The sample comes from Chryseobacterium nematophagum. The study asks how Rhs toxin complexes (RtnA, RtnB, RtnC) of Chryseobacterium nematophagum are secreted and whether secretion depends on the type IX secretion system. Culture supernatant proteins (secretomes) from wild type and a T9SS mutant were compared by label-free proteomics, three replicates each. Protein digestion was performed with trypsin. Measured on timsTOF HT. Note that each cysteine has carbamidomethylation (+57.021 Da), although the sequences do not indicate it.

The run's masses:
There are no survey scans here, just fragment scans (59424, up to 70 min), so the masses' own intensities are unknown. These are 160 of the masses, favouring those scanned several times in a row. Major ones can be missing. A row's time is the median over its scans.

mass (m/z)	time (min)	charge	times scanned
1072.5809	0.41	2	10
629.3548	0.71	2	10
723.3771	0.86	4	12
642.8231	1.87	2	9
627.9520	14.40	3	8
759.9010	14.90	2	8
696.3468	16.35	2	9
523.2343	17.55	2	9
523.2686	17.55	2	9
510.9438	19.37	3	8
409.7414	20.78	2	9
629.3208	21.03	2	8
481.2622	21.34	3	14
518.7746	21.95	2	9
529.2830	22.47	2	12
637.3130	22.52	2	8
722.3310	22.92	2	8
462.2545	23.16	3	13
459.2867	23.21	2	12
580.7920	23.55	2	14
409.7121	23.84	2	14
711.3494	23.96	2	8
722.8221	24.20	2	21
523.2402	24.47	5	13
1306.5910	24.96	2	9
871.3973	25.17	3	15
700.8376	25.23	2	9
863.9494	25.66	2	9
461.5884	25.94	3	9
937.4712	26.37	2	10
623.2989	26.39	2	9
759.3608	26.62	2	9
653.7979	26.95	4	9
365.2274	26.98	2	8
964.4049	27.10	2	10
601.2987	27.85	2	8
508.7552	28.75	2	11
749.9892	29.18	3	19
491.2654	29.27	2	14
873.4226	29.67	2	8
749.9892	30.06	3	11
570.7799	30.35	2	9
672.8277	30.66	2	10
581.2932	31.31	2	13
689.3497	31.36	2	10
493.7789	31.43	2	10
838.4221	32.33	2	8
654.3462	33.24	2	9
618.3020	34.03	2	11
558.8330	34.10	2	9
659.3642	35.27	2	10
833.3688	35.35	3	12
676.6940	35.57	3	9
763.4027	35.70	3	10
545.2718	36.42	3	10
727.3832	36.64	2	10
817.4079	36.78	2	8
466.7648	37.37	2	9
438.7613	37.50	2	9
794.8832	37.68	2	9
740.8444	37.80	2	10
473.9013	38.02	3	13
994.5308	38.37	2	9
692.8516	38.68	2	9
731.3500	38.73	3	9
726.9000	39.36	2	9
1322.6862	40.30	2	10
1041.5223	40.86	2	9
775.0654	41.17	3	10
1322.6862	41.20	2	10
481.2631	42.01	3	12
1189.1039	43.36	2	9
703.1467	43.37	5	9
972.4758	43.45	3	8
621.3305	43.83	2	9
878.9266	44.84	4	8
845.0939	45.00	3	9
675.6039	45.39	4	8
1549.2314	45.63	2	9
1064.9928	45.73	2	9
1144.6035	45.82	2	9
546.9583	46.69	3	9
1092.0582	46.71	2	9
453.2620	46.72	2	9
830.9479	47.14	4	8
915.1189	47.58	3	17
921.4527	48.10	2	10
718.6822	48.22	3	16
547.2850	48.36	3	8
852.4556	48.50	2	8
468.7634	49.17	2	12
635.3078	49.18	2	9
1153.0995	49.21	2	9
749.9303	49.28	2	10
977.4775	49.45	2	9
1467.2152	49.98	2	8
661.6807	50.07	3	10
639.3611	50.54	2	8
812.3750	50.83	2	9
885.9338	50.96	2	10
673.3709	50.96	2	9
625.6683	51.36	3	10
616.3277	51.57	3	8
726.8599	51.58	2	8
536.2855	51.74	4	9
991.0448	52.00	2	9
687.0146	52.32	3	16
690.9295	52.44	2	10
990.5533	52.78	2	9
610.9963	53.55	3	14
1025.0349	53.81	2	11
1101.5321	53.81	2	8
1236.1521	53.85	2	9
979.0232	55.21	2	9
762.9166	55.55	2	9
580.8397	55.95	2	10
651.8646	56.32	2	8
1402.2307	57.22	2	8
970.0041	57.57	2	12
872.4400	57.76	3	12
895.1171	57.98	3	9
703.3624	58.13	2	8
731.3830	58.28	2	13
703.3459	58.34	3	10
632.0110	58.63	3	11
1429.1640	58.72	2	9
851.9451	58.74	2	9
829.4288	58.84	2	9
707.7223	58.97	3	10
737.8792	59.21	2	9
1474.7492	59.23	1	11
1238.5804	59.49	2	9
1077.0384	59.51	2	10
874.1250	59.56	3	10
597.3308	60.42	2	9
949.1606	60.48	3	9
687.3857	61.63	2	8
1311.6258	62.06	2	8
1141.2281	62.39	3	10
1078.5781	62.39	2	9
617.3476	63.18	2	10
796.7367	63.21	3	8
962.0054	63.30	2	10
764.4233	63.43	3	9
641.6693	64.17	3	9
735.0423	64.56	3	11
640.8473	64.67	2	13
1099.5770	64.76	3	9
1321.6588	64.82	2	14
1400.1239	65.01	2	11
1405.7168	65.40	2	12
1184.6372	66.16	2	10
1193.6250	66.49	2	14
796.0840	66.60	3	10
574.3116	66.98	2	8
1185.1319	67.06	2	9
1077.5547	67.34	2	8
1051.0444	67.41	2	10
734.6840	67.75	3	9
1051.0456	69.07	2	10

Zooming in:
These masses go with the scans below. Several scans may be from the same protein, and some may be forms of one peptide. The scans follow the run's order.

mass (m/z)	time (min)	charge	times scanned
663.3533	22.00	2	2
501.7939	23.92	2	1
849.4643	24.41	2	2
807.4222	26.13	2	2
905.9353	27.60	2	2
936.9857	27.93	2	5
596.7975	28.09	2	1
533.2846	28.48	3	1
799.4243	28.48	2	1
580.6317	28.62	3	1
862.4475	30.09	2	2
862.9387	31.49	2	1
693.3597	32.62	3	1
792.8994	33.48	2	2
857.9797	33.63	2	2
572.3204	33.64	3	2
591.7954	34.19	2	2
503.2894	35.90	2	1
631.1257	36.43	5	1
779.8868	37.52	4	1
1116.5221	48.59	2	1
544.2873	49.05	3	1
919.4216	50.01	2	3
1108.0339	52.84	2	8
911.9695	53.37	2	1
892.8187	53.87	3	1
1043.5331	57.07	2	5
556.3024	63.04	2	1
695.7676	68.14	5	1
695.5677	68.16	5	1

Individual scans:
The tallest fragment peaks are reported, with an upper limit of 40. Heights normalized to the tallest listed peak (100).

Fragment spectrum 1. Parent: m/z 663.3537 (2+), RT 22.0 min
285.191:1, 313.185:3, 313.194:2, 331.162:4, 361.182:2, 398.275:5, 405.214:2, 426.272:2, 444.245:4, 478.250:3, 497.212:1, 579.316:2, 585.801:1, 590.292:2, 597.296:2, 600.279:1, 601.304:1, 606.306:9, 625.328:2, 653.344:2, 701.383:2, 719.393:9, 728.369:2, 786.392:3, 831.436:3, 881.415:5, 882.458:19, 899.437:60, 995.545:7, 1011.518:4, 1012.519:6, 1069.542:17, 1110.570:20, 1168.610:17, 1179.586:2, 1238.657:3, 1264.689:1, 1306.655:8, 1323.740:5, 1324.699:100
Leading candidate: SKDIYIQTTEK (prob. 0.99)
Protein: S9 family peptidase (D1632_15785, A0A3M7L8B7)
Peak identities: y4+ = 478.250, y5+ = 606.306, y6+ = 719.393, y7+ = 882.458, y8+ = 995.545, y9+ = 1110.570, y10+ = 1238.657, b3+ = 331.162, b4+ = 444.245, b10+ = 1179.586, b10++ = 590.292, y6-H2O+ = 701.383, b7-NH3+ = 831.436, int YIQ = 405.214

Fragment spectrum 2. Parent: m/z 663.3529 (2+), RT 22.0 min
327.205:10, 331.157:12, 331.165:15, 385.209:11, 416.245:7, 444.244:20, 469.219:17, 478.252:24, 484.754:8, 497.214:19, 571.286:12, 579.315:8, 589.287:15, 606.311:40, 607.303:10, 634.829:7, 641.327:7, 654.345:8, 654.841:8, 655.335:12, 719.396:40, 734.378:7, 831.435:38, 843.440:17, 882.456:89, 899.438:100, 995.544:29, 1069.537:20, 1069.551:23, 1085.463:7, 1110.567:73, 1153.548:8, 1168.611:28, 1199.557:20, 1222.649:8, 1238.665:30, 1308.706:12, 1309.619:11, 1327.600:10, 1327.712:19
Same precursor as scan 1 and at about the same time. Shared peaks include scan 1's b4+, y4+, y5+, y6+, y7+, y8+, y9+ and y10+.
Leading candidate: SKDIYIQTTEK (prob. 0.99)
Protein: S9 family peptidase (D1632_15785, A0A3M7L8B7)
Peak identities: y4+ = 478.252, y5+ = 606.311, y6+ = 719.396, y7+ = 882.456, y8+ = 995.544, y9+ = 1110.567, y10+ = 1238.665, b3+ = 331.165, b4+ = 444.244, b5+ = 607.303, b7-NH3+ = 831.435, a5+ = 579.315, p-H2O++ = 654.345, p-NH3++ = 654.841

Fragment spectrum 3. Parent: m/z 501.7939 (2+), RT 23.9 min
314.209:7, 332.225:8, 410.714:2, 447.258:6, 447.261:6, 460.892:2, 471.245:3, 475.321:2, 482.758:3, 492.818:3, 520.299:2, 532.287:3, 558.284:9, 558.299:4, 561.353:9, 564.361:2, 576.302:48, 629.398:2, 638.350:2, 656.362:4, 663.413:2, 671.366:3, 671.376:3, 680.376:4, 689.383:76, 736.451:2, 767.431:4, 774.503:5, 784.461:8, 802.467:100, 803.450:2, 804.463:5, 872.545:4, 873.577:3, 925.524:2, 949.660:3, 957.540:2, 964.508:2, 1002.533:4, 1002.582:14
Leading candidate: SLLIEDGKK (prob. 0.99)
Protein: MBL fold metallo-hydrolase (D1631_17405, A0A3M7TKA9)
Peak identities: y3+ = 332.225, y4+ = 447.258, y5+ = 576.302, y6+ = 689.383, y7+ = 802.467, b3+ = 314.209, b6+ = 671.366, y5-H2O+ = 558.284, y6-H2O+ = 671.376, y7-H2O+ = 784.461, p+ = 1002.582, int LIED = 471.245

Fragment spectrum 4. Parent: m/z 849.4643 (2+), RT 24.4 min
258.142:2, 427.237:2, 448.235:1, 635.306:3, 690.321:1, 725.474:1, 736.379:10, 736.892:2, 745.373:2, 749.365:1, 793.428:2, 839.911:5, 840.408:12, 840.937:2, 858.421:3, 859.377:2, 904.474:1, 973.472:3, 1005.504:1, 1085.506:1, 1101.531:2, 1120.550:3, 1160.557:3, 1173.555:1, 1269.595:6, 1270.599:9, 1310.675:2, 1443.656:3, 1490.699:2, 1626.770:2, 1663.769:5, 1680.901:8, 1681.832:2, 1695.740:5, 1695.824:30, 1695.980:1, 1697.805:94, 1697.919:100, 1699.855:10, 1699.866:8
Leading candidate: IIKELQNNNDQLQK (prob. 0.90)
Protein: S9 family peptidase (D1632_15785, A0A3M7L8B7)
Peak identities: y8+ = 973.472, y9+ = 1101.531, y12++ = 736.379, b11+ = 1310.675, y2-NH3+ = 258.142, p+ = 1697.919

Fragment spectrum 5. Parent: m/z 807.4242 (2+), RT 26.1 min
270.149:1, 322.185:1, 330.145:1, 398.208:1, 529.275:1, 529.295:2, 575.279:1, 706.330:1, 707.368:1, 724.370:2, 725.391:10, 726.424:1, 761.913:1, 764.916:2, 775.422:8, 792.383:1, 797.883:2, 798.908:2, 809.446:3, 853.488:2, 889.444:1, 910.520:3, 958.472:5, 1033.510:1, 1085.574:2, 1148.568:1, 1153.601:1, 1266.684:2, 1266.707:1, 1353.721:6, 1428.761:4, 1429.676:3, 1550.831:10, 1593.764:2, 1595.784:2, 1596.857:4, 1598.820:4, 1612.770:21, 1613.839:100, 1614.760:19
Leading candidate: M(+15.99)ISLNEGKPVQEPR (prob. 0.90)
Protein: S9 family peptidase (D1632_15785, A0A3M7L8B7)
Peak identities: y4+ = 529.275, y6+ = 725.391, y7+ = 853.488, y8+ = 910.520, y10+ = 1153.601, y11+ = 1266.684, y12+ = 1353.721, b5+ = 575.279, b8+ = 889.444, b10+ = 1085.574, b3-H2O+ = 330.145, p-CH4SO++ = 775.422, p-NH3++ = 798.908, p+ = 1613.839

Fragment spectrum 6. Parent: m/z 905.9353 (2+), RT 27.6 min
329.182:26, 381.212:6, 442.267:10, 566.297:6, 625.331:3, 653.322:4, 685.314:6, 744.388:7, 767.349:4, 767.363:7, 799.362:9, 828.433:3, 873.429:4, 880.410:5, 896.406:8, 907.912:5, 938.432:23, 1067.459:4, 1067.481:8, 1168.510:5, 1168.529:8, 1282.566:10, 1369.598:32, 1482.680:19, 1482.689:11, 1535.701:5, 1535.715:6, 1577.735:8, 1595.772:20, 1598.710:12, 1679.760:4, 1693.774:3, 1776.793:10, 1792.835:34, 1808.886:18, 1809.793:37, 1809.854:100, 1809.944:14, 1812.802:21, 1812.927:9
Leading candidate: SQLISNTEGNNSANFSK (prob. 0.99)
Protein: S9 family peptidase (D1632_15785, A0A3M7L8B7)
Peak identities: y3+ = 381.212, y5+ = 566.297, y6+ = 653.322, y7+ = 767.363, y9+ = 938.432, y10+ = 1067.481, y11+ = 1168.529, y12+ = 1282.566, y13+ = 1369.598, y13++ = 685.314, y14+ = 1482.680, y15+ = 1595.772, b3+ = 329.182, b4+ = 442.267, b7+ = 744.388, b8+ = 873.429, b15+ = 1577.735, b6-H2O+ = 625.331

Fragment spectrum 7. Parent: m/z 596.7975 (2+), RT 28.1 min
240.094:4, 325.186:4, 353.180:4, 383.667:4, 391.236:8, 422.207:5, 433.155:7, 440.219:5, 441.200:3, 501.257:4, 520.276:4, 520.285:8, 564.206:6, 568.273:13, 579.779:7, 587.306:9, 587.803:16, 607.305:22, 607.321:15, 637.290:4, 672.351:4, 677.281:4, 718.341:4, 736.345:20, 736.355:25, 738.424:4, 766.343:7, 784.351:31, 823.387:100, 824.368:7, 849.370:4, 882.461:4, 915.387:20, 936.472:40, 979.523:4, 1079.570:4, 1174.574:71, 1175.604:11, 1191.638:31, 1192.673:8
Leading candidate: QQLSESEMLK (prob. 0.99)
Protein: Aerolysin family beta-barrel pore-forming toxin (D1632_08630, A0A3M7LCF7)
Peak identities: y3+ = 391.236, y4+ = 520.276, y5+ = 607.305, y6+ = 736.355, y7+ = 823.387, y8+ = 936.472, y6-H2O+ = 718.341, b2-NH3+ = 240.094, b3-NH3+ = 353.180, b4-NH3+ = 440.219, b5-H2O+ = 568.273, b7-H2O+ = 784.351, b8-H2O+ = 915.387, int SESE = 433.155

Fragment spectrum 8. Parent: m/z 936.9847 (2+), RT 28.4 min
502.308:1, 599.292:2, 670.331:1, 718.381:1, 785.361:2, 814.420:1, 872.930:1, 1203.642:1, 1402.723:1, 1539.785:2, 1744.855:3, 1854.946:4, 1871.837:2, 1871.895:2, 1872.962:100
Leading candidate: unknown

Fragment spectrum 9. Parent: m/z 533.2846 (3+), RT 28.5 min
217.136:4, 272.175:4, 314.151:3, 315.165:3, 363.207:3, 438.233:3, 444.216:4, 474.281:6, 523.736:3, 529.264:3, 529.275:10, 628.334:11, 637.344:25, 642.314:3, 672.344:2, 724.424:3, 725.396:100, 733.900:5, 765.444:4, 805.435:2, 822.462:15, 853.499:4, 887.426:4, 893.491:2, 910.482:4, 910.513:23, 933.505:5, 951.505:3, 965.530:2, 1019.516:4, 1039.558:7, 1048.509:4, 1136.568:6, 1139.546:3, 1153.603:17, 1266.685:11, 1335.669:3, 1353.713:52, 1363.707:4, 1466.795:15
Against scan 5, the neutral mass is about 16.00 Da lighter. Shared peaks include scan 5's y4+, y6+, y7+, y8+, y10+, y11+ and y12+.
Leading candidate: MISLNEGKPVQEPR (prob. 0.99)
Protein: S9 family peptidase (D1632_15785, A0A3M7L8B7)
Peak identities: y2+ = 272.175, y4+ = 529.275, y5+ = 628.334, y6+ = 725.396, y6++ = 363.207, y7+ = 853.499, y8+ = 910.513, y9+ = 1039.558, y10+ = 1153.603, y11+ = 1266.685, y12+ = 1353.713, y13+ = 1466.795, y13++ = 733.900, y8-NH3+ = 893.491, y10-NH3+ = 1136.568, b3-H2O+ = 314.151, a2+ = 217.136, int SLN = 315.165

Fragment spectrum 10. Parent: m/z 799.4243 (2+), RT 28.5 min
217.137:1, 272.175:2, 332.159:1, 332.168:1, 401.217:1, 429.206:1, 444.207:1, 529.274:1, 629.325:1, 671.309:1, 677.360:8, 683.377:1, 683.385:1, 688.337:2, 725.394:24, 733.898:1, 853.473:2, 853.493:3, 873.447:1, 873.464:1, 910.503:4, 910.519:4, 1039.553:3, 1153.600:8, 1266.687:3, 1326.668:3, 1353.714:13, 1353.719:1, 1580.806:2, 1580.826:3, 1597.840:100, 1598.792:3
The same neutral mass as scan 9, at another charge and at about the same time. The peaks in common include scan 9's y6+, y7+, y8+, y9+, y10+, y11+, y12+ and y13++.
Leading candidate: MISLNEGKPVQEPR (prob. 0.99)
Protein: S9 family peptidase (D1632_15785, A0A3M7L8B7)
Peak identities: y2+ = 272.175, y3+ = 401.217, y4+ = 529.274, y6+ = 725.394, y7+ = 853.493, y8+ = 910.503, y9+ = 1039.553, y10+ = 1153.600, y11+ = 1266.687, y12+ = 1353.714, y12++ = 677.360, y13++ = 733.898, b3+ = 332.159, b6+ = 688.337, b8+ = 873.447, b12+ = 1326.668, b6-NH3+ = 671.309, a2+ = 217.137, p+ = 1597.840, int NEGK = 429.206, int SLNE = 444.207

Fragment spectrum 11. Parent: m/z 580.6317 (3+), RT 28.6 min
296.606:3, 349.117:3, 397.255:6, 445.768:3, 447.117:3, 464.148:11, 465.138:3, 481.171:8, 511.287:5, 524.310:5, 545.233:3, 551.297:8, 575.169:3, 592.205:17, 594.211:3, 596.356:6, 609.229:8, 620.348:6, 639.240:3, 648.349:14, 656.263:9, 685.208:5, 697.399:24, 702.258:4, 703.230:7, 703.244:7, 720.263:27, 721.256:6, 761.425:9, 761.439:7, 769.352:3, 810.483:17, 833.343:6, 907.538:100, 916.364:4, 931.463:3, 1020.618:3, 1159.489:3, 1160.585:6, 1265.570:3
Leading candidate: M(+15.99)NSDQQIPLTAQHLK (prob. 0.99)
Protein: Aerolysin family beta-barrel pore-forming toxin (D1632_08630, A0A3M7LCF7)
Peak identities: y3+ = 397.255, y5+ = 596.356, y6+ = 697.399, y7+ = 810.483, y8+ = 907.538, y9+ = 1020.618, b3+ = 349.117, b4+ = 464.148, b5+ = 592.205, b6+ = 720.263, b7+ = 833.343, b4-NH3+ = 447.117, b5-NH3+ = 575.169, b6-CH4SO+ = 656.263, b6-H2O+ = 702.258, b6-NH3+ = 703.230, b7-CH4SO+ = 769.352, int PLTAQ = 511.287, int PLTAQH = 648.349

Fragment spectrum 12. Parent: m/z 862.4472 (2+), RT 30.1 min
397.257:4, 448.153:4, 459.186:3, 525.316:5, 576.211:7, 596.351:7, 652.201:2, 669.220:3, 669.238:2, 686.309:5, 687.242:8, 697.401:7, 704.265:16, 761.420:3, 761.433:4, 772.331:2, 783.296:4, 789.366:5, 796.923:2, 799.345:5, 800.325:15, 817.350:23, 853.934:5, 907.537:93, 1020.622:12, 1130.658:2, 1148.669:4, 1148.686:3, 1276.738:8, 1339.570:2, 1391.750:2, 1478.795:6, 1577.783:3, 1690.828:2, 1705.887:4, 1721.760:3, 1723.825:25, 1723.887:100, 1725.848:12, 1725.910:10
Relative to scan 11, this peptide measures about 15.99 Da lighter. The peaks in common include scan 11's y3+, y5+, y6+, y8+ and y9+. Shifted by that mass: scan 11's b4+ to 448.153, b5+ to 576.211, b6+ to 704.265, b7+ to 817.350.
Leading candidate: MNSDQQIPLTAQHLK (prob. 0.99)
Protein: Aerolysin family beta-barrel pore-forming toxin (D1632_08630, A0A3M7LCF7)
Peak identities: y3+ = 397.257, y4+ = 525.316, y5+ = 596.351, y6+ = 697.401, y8+ = 907.537, y9+ = 1020.622, y10+ = 1148.686, y11+ = 1276.738, y12+ = 1391.750, y13+ = 1478.795, y14++ = 796.923, b4+ = 448.153, b5+ = 576.211, b6+ = 704.265, b7+ = 817.350, b14+ = 1577.783, y10-H2O+ = 1130.658, b6-NH3+ = 687.242, b7-H2O+ = 799.345, b7-NH3+ = 800.325, p-NH3++ = 853.934, p+ = 1723.887, int SDQQ = 459.186

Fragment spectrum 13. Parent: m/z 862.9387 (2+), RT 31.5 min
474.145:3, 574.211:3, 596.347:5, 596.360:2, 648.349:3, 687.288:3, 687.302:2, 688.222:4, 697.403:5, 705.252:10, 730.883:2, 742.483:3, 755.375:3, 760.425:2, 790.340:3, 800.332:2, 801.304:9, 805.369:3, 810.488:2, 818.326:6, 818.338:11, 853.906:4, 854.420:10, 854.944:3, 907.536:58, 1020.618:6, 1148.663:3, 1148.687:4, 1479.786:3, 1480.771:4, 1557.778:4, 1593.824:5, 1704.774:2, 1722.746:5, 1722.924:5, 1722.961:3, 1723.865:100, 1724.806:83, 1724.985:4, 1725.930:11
Compared with scan 12, the neutral mass is about 0.98 Da heavier. Shared peaks include scan 12's y5+, y6+, y8+, y9+ and y10+. Shifted by that mass: scan 12's b6+ to 705.252, b7+ to 818.338, y13+ to 1479.786.
Leading candidate: MNSDQ(+0.98)QIPLTAQHLK (prob. 0.90)
Protein: Aerolysin family beta-barrel pore-forming toxin (D1632_08630, A0A3M7LCF7)
Peak identities: y5+ = 596.347, y6+ = 697.403, y7+ = 810.488, y8+ = 907.536, y9+ = 1020.618, y10+ = 1148.687, y13+ = 1479.786, y14+ = 1593.824, b6+ = 705.252, b7+ = 818.338, b6-NH3+ = 688.222, b7-H2O+ = 800.332, b7-NH3+ = 801.304, a7+ = 790.340, p-NH3++ = 854.420, int PLTAQH = 648.349

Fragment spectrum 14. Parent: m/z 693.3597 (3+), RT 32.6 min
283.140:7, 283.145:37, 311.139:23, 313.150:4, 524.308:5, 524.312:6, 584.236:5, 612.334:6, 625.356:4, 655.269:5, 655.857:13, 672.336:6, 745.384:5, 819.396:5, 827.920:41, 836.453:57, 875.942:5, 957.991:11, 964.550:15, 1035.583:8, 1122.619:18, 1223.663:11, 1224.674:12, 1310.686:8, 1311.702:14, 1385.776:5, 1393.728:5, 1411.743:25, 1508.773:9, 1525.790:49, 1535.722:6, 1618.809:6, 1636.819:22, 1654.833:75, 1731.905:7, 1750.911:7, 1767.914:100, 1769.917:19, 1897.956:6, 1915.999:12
Leading candidate: YFIENTSTSAKPNTYTLK (prob. 0.99)
Protein: S9 family peptidase (D1632_15785, A0A3M7L8B7)
Peak identities: y4+ = 524.308, y5+ = 625.356, y7+ = 836.453, y8+ = 964.550, y9+ = 1035.583, y10+ = 1122.619, y11+ = 1223.663, y11++ = 612.334, y12+ = 1310.686, y12++ = 655.857, y13+ = 1411.743, y14+ = 1525.790, y15+ = 1654.833, y15++ = 827.920, y16+ = 1767.914, y17++ = 957.991, b2+ = 311.139, y13-H2O+ = 1393.728, y14-NH3+ = 1508.773, y15-H2O+ = 1636.819, y15-NH3++ = 819.396, y16-NH3++ = 875.942, y17-NH3+ = 1897.956, a2+ = 283.145, int PNT = 313.150, y11+ isotope = 1224.674

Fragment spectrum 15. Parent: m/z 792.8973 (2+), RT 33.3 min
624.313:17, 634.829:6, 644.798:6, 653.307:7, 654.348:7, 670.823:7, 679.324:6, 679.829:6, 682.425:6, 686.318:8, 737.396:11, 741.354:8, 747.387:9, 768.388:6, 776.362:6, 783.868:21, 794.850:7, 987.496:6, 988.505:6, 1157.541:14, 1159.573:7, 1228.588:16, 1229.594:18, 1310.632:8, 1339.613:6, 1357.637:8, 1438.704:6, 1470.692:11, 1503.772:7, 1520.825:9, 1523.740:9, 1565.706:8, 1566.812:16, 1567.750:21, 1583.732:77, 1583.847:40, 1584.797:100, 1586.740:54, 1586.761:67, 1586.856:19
Leading candidate: NIQAGNSYLANYTR (prob. 0.90)
Protein: Aminodeoxychorismate synthase component I (D1631_03880, A0A3M7TDK6)
Peak identities: y5+ = 624.313, y6+ = 737.396, y8+ = 987.496, y11+ = 1229.594, y12+ = 1357.637, y12++ = 679.324, y12-NH3++ = 670.823, y12++ isotope = 679.829, y8+ isotope = 988.505

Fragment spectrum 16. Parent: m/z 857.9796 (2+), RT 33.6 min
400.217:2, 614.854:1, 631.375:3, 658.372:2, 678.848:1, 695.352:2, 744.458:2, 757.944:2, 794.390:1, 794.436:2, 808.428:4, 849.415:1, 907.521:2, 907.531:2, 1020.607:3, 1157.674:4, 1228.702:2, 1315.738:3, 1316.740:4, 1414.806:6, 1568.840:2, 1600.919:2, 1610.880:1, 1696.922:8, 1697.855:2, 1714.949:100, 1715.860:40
Leading candidate: NSVVSAHIYLLEGGKK (prob. 0.99)
Protein: S9 family peptidase (D1632_15785, A0A3M7L8B7)
Peak identities: y6+ = 631.375, y7+ = 744.458, y8+ = 907.521, y9+ = 1020.607, y10+ = 1157.674, y11+ = 1228.702, y11++ = 614.854, y12+ = 1315.738, y12++ = 658.372, y13+ = 1414.806, y15+ = 1600.919, b4+ = 400.217, b7+ = 695.352, b8+ = 808.428, b15+ = 1568.840, p+ = 1714.949, y12+ isotope = 1316.740

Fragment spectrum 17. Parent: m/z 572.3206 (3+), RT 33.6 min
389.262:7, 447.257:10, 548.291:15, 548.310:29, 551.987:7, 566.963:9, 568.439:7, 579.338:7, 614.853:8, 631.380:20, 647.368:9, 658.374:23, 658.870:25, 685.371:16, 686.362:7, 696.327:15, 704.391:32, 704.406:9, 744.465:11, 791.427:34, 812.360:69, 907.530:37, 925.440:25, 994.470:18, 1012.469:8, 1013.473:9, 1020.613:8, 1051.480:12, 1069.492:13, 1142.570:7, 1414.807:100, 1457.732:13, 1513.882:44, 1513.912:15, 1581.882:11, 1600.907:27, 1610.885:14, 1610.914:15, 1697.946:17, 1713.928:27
Same neutral mass as scan 16, in a different charge state and at about the same time. Recurring here: scan 16's y6+, y7+, y8+, y9+, y11++, y12++, y13+ and y15+.
Leading candidate: NSVVSAHIYLLEGGKK (prob. 0.99)
Protein: S9 family peptidase (D1632_15785, A0A3M7L8B7)
Peak identities: y6+ = 631.380, y7+ = 744.465, y8+ = 907.530, y9+ = 1020.613, y10++ = 579.338, y11++ = 614.853, y12++ = 658.374, y13+ = 1414.807, y14+ = 1513.882, y15+ = 1600.907, y12++ isotope = 658.870

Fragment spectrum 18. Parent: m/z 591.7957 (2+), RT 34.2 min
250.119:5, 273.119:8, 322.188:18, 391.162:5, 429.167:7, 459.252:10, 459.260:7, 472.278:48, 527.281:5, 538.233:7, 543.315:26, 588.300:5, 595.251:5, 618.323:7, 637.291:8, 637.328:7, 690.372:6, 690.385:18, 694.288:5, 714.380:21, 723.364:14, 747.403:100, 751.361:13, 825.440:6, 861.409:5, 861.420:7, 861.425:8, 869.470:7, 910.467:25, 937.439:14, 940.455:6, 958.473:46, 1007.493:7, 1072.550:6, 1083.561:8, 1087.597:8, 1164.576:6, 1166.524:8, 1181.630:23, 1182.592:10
Leading candidate: TGNYGFAPDLK (prob. 0.99)
Protein: MBL fold metallo-hydrolase (D1631_17405, A0A3M7TKA9)
Peak identities: y4+ = 472.278, y5+ = 543.315, y6+ = 690.385, y7+ = 747.403, y8+ = 910.467, b3+ = 273.119, y9-NH3+ = 1007.493, b7-NH3+ = 694.288

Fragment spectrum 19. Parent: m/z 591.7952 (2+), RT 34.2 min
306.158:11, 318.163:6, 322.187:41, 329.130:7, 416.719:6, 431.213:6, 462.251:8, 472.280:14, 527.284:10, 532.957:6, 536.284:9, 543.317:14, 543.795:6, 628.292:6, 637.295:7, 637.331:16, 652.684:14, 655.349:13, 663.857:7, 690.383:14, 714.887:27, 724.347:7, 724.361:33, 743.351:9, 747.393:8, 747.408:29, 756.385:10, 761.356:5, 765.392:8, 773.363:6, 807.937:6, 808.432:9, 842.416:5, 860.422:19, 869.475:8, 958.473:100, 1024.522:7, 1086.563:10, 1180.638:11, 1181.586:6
Same precursor as scan 18 and at about the same time. Recurring here: that scan's y4+, y5+, y6+ and y7+.
Leading candidate: TGNYGFAPDLK (prob. 0.90)
Protein: MBL fold metallo-hydrolase (D1631_17405, A0A3M7TKA9)
Peak identities: y4+ = 472.280, y5+ = 543.317, y6+ = 690.383, y7+ = 747.408, y9+ = 1024.522

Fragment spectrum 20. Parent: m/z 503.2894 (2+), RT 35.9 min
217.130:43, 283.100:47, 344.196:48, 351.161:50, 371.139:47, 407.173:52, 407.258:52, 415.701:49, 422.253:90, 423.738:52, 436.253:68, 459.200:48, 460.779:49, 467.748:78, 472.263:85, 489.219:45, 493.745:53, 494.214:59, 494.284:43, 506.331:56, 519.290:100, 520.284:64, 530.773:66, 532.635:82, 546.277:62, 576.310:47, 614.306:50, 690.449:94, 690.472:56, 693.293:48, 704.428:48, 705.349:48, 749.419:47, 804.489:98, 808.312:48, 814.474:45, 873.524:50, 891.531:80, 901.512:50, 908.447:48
Leading candidate: NSNAIVFIK (prob. 0.99)
Protein: S9 family peptidase (D1632_15785, A0A3M7L8B7)
Peak identities: y3+ = 407.258, y4+ = 506.331, y6+ = 690.449, y7+ = 804.489, y8+ = 891.531, y8-H2O+ = 873.524, p-H2O++ = 494.284

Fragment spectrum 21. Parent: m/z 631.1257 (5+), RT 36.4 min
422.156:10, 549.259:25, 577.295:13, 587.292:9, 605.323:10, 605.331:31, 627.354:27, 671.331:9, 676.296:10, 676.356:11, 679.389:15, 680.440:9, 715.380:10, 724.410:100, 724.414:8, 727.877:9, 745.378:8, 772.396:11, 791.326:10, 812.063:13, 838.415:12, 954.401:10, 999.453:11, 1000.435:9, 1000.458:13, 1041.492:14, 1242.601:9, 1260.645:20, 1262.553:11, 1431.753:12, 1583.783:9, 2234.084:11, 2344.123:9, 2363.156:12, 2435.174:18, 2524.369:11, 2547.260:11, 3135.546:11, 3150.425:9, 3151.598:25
Leading candidate: KIEAYIAEGEKAQHELDEMNKPGAVQPR (prob. 0.90)
Protein: Uncharacterized protein (D1632_02595, A0A3M7LDS7)
Peak identities: y6+ = 627.354, y7+ = 724.410, y12++ = 671.331, y13++ = 727.877, y14+ = 1583.783, y20+ = 2234.084, y20+++ = 745.378, y21+ = 2363.156, y22+++ = 812.063, y23+ = 2547.260, b5+ = 605.331, b13+ = 1431.753, p+ = 3151.598

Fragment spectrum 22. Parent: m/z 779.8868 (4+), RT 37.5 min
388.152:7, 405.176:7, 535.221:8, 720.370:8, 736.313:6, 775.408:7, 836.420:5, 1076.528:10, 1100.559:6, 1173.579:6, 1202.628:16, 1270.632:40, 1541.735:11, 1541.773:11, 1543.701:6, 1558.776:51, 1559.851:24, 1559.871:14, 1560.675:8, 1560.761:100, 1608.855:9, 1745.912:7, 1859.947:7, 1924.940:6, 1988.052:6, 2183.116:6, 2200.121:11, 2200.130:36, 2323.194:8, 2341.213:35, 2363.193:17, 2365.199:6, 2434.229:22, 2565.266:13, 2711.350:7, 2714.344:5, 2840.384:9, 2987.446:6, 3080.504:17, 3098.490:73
Leading candidate: QFEFMAYPDKNHGIYGGQTRPQLYQK (prob. 0.90)
Protein: S9 family peptidase (D1632_15785, A0A3M7L8B7)
Peak identities: y14+ = 1608.855, y15+ = 1745.912, y16+ = 1859.947, y17+ = 1988.052, y19+ = 2200.130, y19++ = 1100.559, y20+ = 2363.193, y21+ = 2434.229, y22+ = 2565.266, b3+ = 405.176, y19-NH3+ = 2183.116, y20-NH3++ = 1173.579, b3-NH3+ = 388.152, b4-NH3+ = 535.221, b6-H2O+ = 736.313

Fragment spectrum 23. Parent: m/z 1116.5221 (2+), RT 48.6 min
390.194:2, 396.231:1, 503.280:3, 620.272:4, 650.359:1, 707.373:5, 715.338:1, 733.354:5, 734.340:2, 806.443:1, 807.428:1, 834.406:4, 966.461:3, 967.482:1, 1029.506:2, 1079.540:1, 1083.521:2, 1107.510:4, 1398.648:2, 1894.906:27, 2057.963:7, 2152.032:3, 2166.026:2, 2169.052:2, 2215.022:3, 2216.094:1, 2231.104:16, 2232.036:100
Leading candidate: SSYPGQITGN(+0.98)M(+15.99)ICVGFLEGGK (prob. 0.95)
Protein: Trypsin (P00761, Sus scrofa), a common contaminant
Peak identities: y4+ = 390.194, y5+ = 503.280, y6+ = 650.359, y7+ = 707.373, y8+ = 806.443, y9+ = 966.461, y10+ = 1079.540, y13+ = 1398.648, y18+ = 1894.906, y19+ = 2057.963, y19++ = 1029.506, b6+ = 620.272, b7+ = 733.354, b8+ = 834.406, b7-H2O+ = 715.338, p-H2O++ = 1107.510, p+ = 2232.036

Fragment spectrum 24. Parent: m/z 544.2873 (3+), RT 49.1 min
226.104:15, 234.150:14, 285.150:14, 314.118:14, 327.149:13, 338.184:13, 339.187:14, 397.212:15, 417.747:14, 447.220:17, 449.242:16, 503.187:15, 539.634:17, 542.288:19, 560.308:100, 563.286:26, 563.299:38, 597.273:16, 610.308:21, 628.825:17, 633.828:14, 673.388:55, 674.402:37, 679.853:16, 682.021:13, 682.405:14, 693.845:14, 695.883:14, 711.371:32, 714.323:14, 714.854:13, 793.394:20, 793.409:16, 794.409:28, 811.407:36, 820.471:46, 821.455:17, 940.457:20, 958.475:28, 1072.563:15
Leading candidate: SHIPGAFTFILDANK (prob. 0.90)
Protein: Threonylcarbamoyl-AMP synthase (D1631_12035, A0A3M7TIX2)
Peak identities: y4+ = 447.220, y5+ = 560.308, y6+ = 673.388, y7+ = 820.471, b3+ = 338.184, b6+ = 563.299, b8+ = 811.407, b9+ = 958.475, y5-H2O+ = 542.288, b8-H2O+ = 793.394, b9-H2O+ = 940.457

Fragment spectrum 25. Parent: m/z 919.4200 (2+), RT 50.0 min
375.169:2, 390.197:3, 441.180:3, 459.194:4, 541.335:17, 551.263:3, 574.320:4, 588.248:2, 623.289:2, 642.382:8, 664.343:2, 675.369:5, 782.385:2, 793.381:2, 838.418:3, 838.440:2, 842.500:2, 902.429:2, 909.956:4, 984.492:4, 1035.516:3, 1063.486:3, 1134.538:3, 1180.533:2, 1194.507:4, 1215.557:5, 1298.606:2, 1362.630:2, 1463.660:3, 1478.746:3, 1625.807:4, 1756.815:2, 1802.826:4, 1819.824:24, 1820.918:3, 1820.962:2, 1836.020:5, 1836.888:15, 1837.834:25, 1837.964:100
Leading candidate: QM(+15.99)VTFDDFYTAIENK (prob. 0.90)
Protein: Acyl carrier protein (D1631_04610, A0A3M7TKD2)
Peak identities: y3+ = 390.197, y5+ = 574.320, y6+ = 675.369, y7+ = 838.440, y10+ = 1215.557, y11+ = 1362.630, y12+ = 1463.660, b3+ = 375.169, b5+ = 623.289, b4-NH3+ = 459.194, p+ = 1837.834

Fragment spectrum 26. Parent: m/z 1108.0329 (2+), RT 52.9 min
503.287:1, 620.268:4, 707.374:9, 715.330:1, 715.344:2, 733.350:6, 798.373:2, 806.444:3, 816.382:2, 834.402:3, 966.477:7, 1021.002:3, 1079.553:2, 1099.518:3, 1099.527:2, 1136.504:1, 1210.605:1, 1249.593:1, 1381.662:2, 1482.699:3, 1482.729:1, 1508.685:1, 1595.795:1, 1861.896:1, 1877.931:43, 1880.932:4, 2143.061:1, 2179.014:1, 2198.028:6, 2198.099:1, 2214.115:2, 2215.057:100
Against scan 23, this peptide measures about 16.98 Da lighter. Shared peaks include that scan's b6+, b7+, b8+, y5+, y7+, y8+, y9+ and y10+. Moved by the same mass, divided by the ion's charge: scan 23's y13+ to 1381.662, y18+ to 1877.931, y19++ to 1021.002.
Leading candidate: SSYPGQITGNMICVGFLEGGK (prob. 0.99)
Protein: Trypsin (P00761, Sus scrofa), a common contaminant
Peak identities: y5+ = 503.287, y7+ = 707.374, y8+ = 806.444, y9+ = 966.477, y10+ = 1079.553, y11+ = 1210.605, y13+ = 1381.662, y14+ = 1482.699, y15+ = 1595.795, y18+ = 1877.931, y19++ = 1021.002, b6+ = 620.268, b7+ = 733.350, b8+ = 834.402, b11+ = 1136.504, b12+ = 1249.593, b14+ = 1508.685, b7-H2O+ = 715.344, b8-H2O+ = 816.382, p-NH3++ = 1099.518, p+ = 2215.057

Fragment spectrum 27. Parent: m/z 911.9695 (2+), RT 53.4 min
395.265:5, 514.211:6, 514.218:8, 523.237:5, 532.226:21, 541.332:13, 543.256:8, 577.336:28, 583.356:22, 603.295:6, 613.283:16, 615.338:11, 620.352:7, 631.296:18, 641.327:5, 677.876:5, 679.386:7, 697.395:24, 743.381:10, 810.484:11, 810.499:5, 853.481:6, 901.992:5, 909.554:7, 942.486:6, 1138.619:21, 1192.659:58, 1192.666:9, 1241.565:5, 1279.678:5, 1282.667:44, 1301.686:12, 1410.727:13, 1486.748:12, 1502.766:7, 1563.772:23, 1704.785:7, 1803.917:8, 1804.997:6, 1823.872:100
Leading candidate: SVETDVPEIYIPIYGK (prob. 0.90)
Protein: S9 family peptidase (D1632_15785, A0A3M7L8B7)
Peak identities: y5+ = 577.336, y7+ = 853.481, y10+ = 1192.659, b5+ = 532.226, b6+ = 631.296, b5-H2O+ = 514.218, b6-H2O+ = 613.283, a6+ = 603.295

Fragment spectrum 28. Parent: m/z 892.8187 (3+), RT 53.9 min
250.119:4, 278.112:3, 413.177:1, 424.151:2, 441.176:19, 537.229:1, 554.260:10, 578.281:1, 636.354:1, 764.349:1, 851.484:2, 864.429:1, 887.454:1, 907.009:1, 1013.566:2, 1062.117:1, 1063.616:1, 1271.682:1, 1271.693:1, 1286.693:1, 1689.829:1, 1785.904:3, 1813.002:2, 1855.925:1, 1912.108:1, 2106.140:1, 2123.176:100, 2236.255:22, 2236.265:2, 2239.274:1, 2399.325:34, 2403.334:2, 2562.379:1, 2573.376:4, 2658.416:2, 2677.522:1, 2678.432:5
Leading candidate: NYYIPNVIQTAKPDEIVLITSER (prob. 0.90)
Protein: S9 family peptidase (D1632_15785, A0A3M7L8B7)
Peak identities: y11+ = 1271.682, y11++ = 636.354, y16+ = 1813.002, y16++ = 907.009, y17+ = 1912.108, y18++ = 1013.566, y19+ = 2123.176, y20+ = 2236.255, y21+ = 2399.325, y22+ = 2562.379, b2+ = 278.112, b3+ = 441.176, b4+ = 554.260, b7+ = 864.429, y19-NH3+ = 2106.140, b3-NH3+ = 424.151, b4-NH3+ = 537.229, a2+ = 250.119, a3+ = 413.177

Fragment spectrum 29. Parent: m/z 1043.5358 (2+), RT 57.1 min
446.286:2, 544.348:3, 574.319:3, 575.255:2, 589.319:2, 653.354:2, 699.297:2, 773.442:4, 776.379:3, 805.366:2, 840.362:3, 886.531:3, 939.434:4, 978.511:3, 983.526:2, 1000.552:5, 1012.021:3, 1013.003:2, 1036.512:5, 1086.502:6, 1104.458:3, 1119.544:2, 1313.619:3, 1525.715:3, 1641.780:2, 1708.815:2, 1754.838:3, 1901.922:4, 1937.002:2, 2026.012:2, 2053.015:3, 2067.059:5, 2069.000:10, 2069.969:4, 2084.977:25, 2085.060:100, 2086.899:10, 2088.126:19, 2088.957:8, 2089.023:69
Leading candidate: IAFIVDNNIFYQDLDTGK (prob. 0.90)
Protein: S9 family peptidase (D1632_15785, A0A3M7L8B7)
Peak identities: y7+ = 776.379, y8+ = 939.434, y9+ = 1086.502, y11+ = 1313.619, y14+ = 1641.780, y15+ = 1754.838, y16+ = 1901.922, b5+ = 544.348, b9+ = 1000.552, b9-NH3+ = 983.526

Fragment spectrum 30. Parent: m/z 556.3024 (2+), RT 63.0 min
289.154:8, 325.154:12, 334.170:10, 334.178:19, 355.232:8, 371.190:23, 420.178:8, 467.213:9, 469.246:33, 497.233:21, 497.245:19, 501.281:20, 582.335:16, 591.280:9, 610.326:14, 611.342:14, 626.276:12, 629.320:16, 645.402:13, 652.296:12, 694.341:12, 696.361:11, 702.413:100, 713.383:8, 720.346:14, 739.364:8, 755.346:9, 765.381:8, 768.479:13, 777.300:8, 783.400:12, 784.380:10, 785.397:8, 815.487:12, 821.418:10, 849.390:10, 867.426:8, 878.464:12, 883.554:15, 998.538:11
Leading candidate: unidentified

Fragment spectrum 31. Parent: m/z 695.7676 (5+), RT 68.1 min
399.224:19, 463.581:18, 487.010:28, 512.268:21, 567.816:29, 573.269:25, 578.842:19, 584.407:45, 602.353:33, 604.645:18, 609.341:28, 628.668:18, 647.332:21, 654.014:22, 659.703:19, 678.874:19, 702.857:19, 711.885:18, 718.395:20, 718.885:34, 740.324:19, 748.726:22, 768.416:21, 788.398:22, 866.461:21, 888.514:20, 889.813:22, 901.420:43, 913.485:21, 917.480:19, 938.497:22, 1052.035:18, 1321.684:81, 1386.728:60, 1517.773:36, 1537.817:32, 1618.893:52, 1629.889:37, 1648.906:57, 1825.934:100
Leading candidate: LKADNFVEKEFITIPNEVGDQMNAWVLKPK via the M+1 peak (prob. 0.60)
Protein: S9 family peptidase (D1632_15785, A0A3M7L8B7), if the peptide is right
Peak identities: y5+ = 584.407, y12+ = 1386.728, y16+ = 1825.934, y16++ = 913.485, y19+++ = 718.395, b8+ = 917.480, b11+ = 1321.684, b13++ = 768.416, b14+ = 1648.906

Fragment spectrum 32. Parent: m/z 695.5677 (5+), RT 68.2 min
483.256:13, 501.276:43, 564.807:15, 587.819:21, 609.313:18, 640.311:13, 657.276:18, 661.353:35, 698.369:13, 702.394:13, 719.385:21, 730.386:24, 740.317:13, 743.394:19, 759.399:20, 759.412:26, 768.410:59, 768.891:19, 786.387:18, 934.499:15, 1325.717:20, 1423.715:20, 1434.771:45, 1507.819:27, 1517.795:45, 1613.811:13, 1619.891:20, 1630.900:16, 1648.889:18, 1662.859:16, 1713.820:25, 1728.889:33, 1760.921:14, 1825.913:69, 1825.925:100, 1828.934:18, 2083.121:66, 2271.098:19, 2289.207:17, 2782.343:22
Leading candidate: LKADNFVEKEFITIPNEVGDQMNAWVLKPK (prob. 0.60)
Protein: S9 family peptidase (D1632_15785, A0A3M7L8B7), if the peptide is right
Peak identities: y13++ = 743.394, y15+ = 1728.889, y16+ = 1825.925, y16+++ = 609.313, b10++ = 587.819, b11++ = 661.353, b12+ = 1434.771, b13++ = 768.410, b14+ = 1648.889, b13-H2O+ = 1517.795, b13-H2O++ = 759.399, b14-H2O+ = 1630.900

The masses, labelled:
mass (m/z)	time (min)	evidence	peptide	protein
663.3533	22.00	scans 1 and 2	SKDIYIQTTEK	S9 family peptidase (A0A3M7L8B7)
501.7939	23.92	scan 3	SLLIEDGKK	MBL fold metallo-hydrolase (A0A3M7TKA9)
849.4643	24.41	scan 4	IIKELQNNNDQLQK	S9 family peptidase (A0A3M7L8B7)
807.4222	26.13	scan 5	M(+15.99)ISLNEGKPVQEPR	S9 family peptidase (A0A3M7L8B7)
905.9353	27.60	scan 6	SQLISNTEGNNSANFSK	S9 family peptidase (A0A3M7L8B7)
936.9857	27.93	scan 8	unknown	-
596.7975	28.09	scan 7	QQLSESEMLK	Aerolysin family beta-barrel pore-forming toxin (A0A3M7LCF7)
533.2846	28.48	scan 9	MISLNEGKPVQEPR	S9 family peptidase (A0A3M7L8B7)
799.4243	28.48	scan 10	MISLNEGKPVQEPR	S9 family peptidase (A0A3M7L8B7)
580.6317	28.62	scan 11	M(+15.99)NSDQQIPLTAQHLK	Aerolysin family beta-barrel pore-forming toxin (A0A3M7LCF7)
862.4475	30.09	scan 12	MNSDQQIPLTAQHLK	Aerolysin family beta-barrel pore-forming toxin (A0A3M7LCF7)
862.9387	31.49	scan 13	MNSDQ(+0.98)QIPLTAQHLK	Aerolysin family beta-barrel pore-forming toxin (A0A3M7LCF7)
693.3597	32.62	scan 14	YFIENTSTSAKPNTYTLK	S9 family peptidase (A0A3M7L8B7)
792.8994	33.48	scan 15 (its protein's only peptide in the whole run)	NIQAGNSYLANYTR	Aminodeoxychorismate synthase component I (A0A3M7TDK6) (rests on one peptide)
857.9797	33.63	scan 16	NSVVSAHIYLLEGGKK	S9 family peptidase (A0A3M7L8B7)
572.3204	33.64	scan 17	NSVVSAHIYLLEGGKK	S9 family peptidase (A0A3M7L8B7)
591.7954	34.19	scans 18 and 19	TGNYGFAPDLK	MBL fold metallo-hydrolase (A0A3M7TKA9)
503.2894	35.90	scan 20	NSNAIVFIK	S9 family peptidase (A0A3M7L8B7)
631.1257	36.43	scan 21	KIEAYIAEGEKAQHELDEMNKPGAVQPR	Uncharacterized protein (A0A3M7LDS7)
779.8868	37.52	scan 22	QFEFMAYPDKNHGIYGGQTRPQLYQK	S9 family peptidase (A0A3M7L8B7)
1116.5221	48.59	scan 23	SSYPGQITGN(+0.98)M(+15.99)ICVGFLEGGK	Trypsin (P00761) of Sus scrofa, a contaminant
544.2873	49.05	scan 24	SHIPGAFTFILDANK	Threonylcarbamoyl-AMP synthase (A0A3M7TIX2)
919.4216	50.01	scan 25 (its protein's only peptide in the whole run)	QM(+15.99)VTFDDFYTAIENK	Acyl carrier protein (A0A3M7TKD2) (rests on one peptide)
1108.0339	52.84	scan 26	SSYPGQITGNMICVGFLEGGK	Trypsin (P00761) of Sus scrofa, a contaminant
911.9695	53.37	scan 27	SVETDVPEIYIPIYGK	S9 family peptidase (A0A3M7L8B7)
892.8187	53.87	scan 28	NYYIPNVIQTAKPDEIVLITSER	S9 family peptidase (A0A3M7L8B7)
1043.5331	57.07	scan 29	IAFIVDNNIFYQDLDTGK	S9 family peptidase (A0A3M7L8B7)
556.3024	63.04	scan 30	unknown	-
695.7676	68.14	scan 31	LKADNFVEKEFITIPNEVGDQMNAWVLKPK via the M+1 peak (uncertain)	S9 family peptidase (A0A3M7L8B7), if the peptide is right
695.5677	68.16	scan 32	LKADNFVEKEFITIPNEVGDQMNAWVLKPK (uncertain)	S9 family peptidase (A0A3M7L8B7), if the peptide is right

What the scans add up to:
- Scans 1, 2, 4, 5, 6, 9, 10, 14, 16, 17, 20, 22, 27, 28 and 29: 11 peptides of S9 family peptidase (D1632_15785, A0A3M7L8B7). These scans cover residues 116-129, 137-154, 191-215, 233-248, 258-280, 366-376, 393-409, 413-430, 436-449 and 675-700 of its 709 residues. Scans 31 and 32 may belong here too.
- Scans 3, 18 and 19: 2 peptides of MBL fold metallo-hydrolase (D1631_17405, A0A3M7TKA9). These scans cover residues 45-53 and 173-183 of its 288 residues.
- Scans 7, 11, 12 and 13: 2 peptides of Aerolysin family beta-barrel pore-forming toxin (D1632_08630, A0A3M7LCF7). These scans cover residues 37-46 and 74-88 of its 330 residues.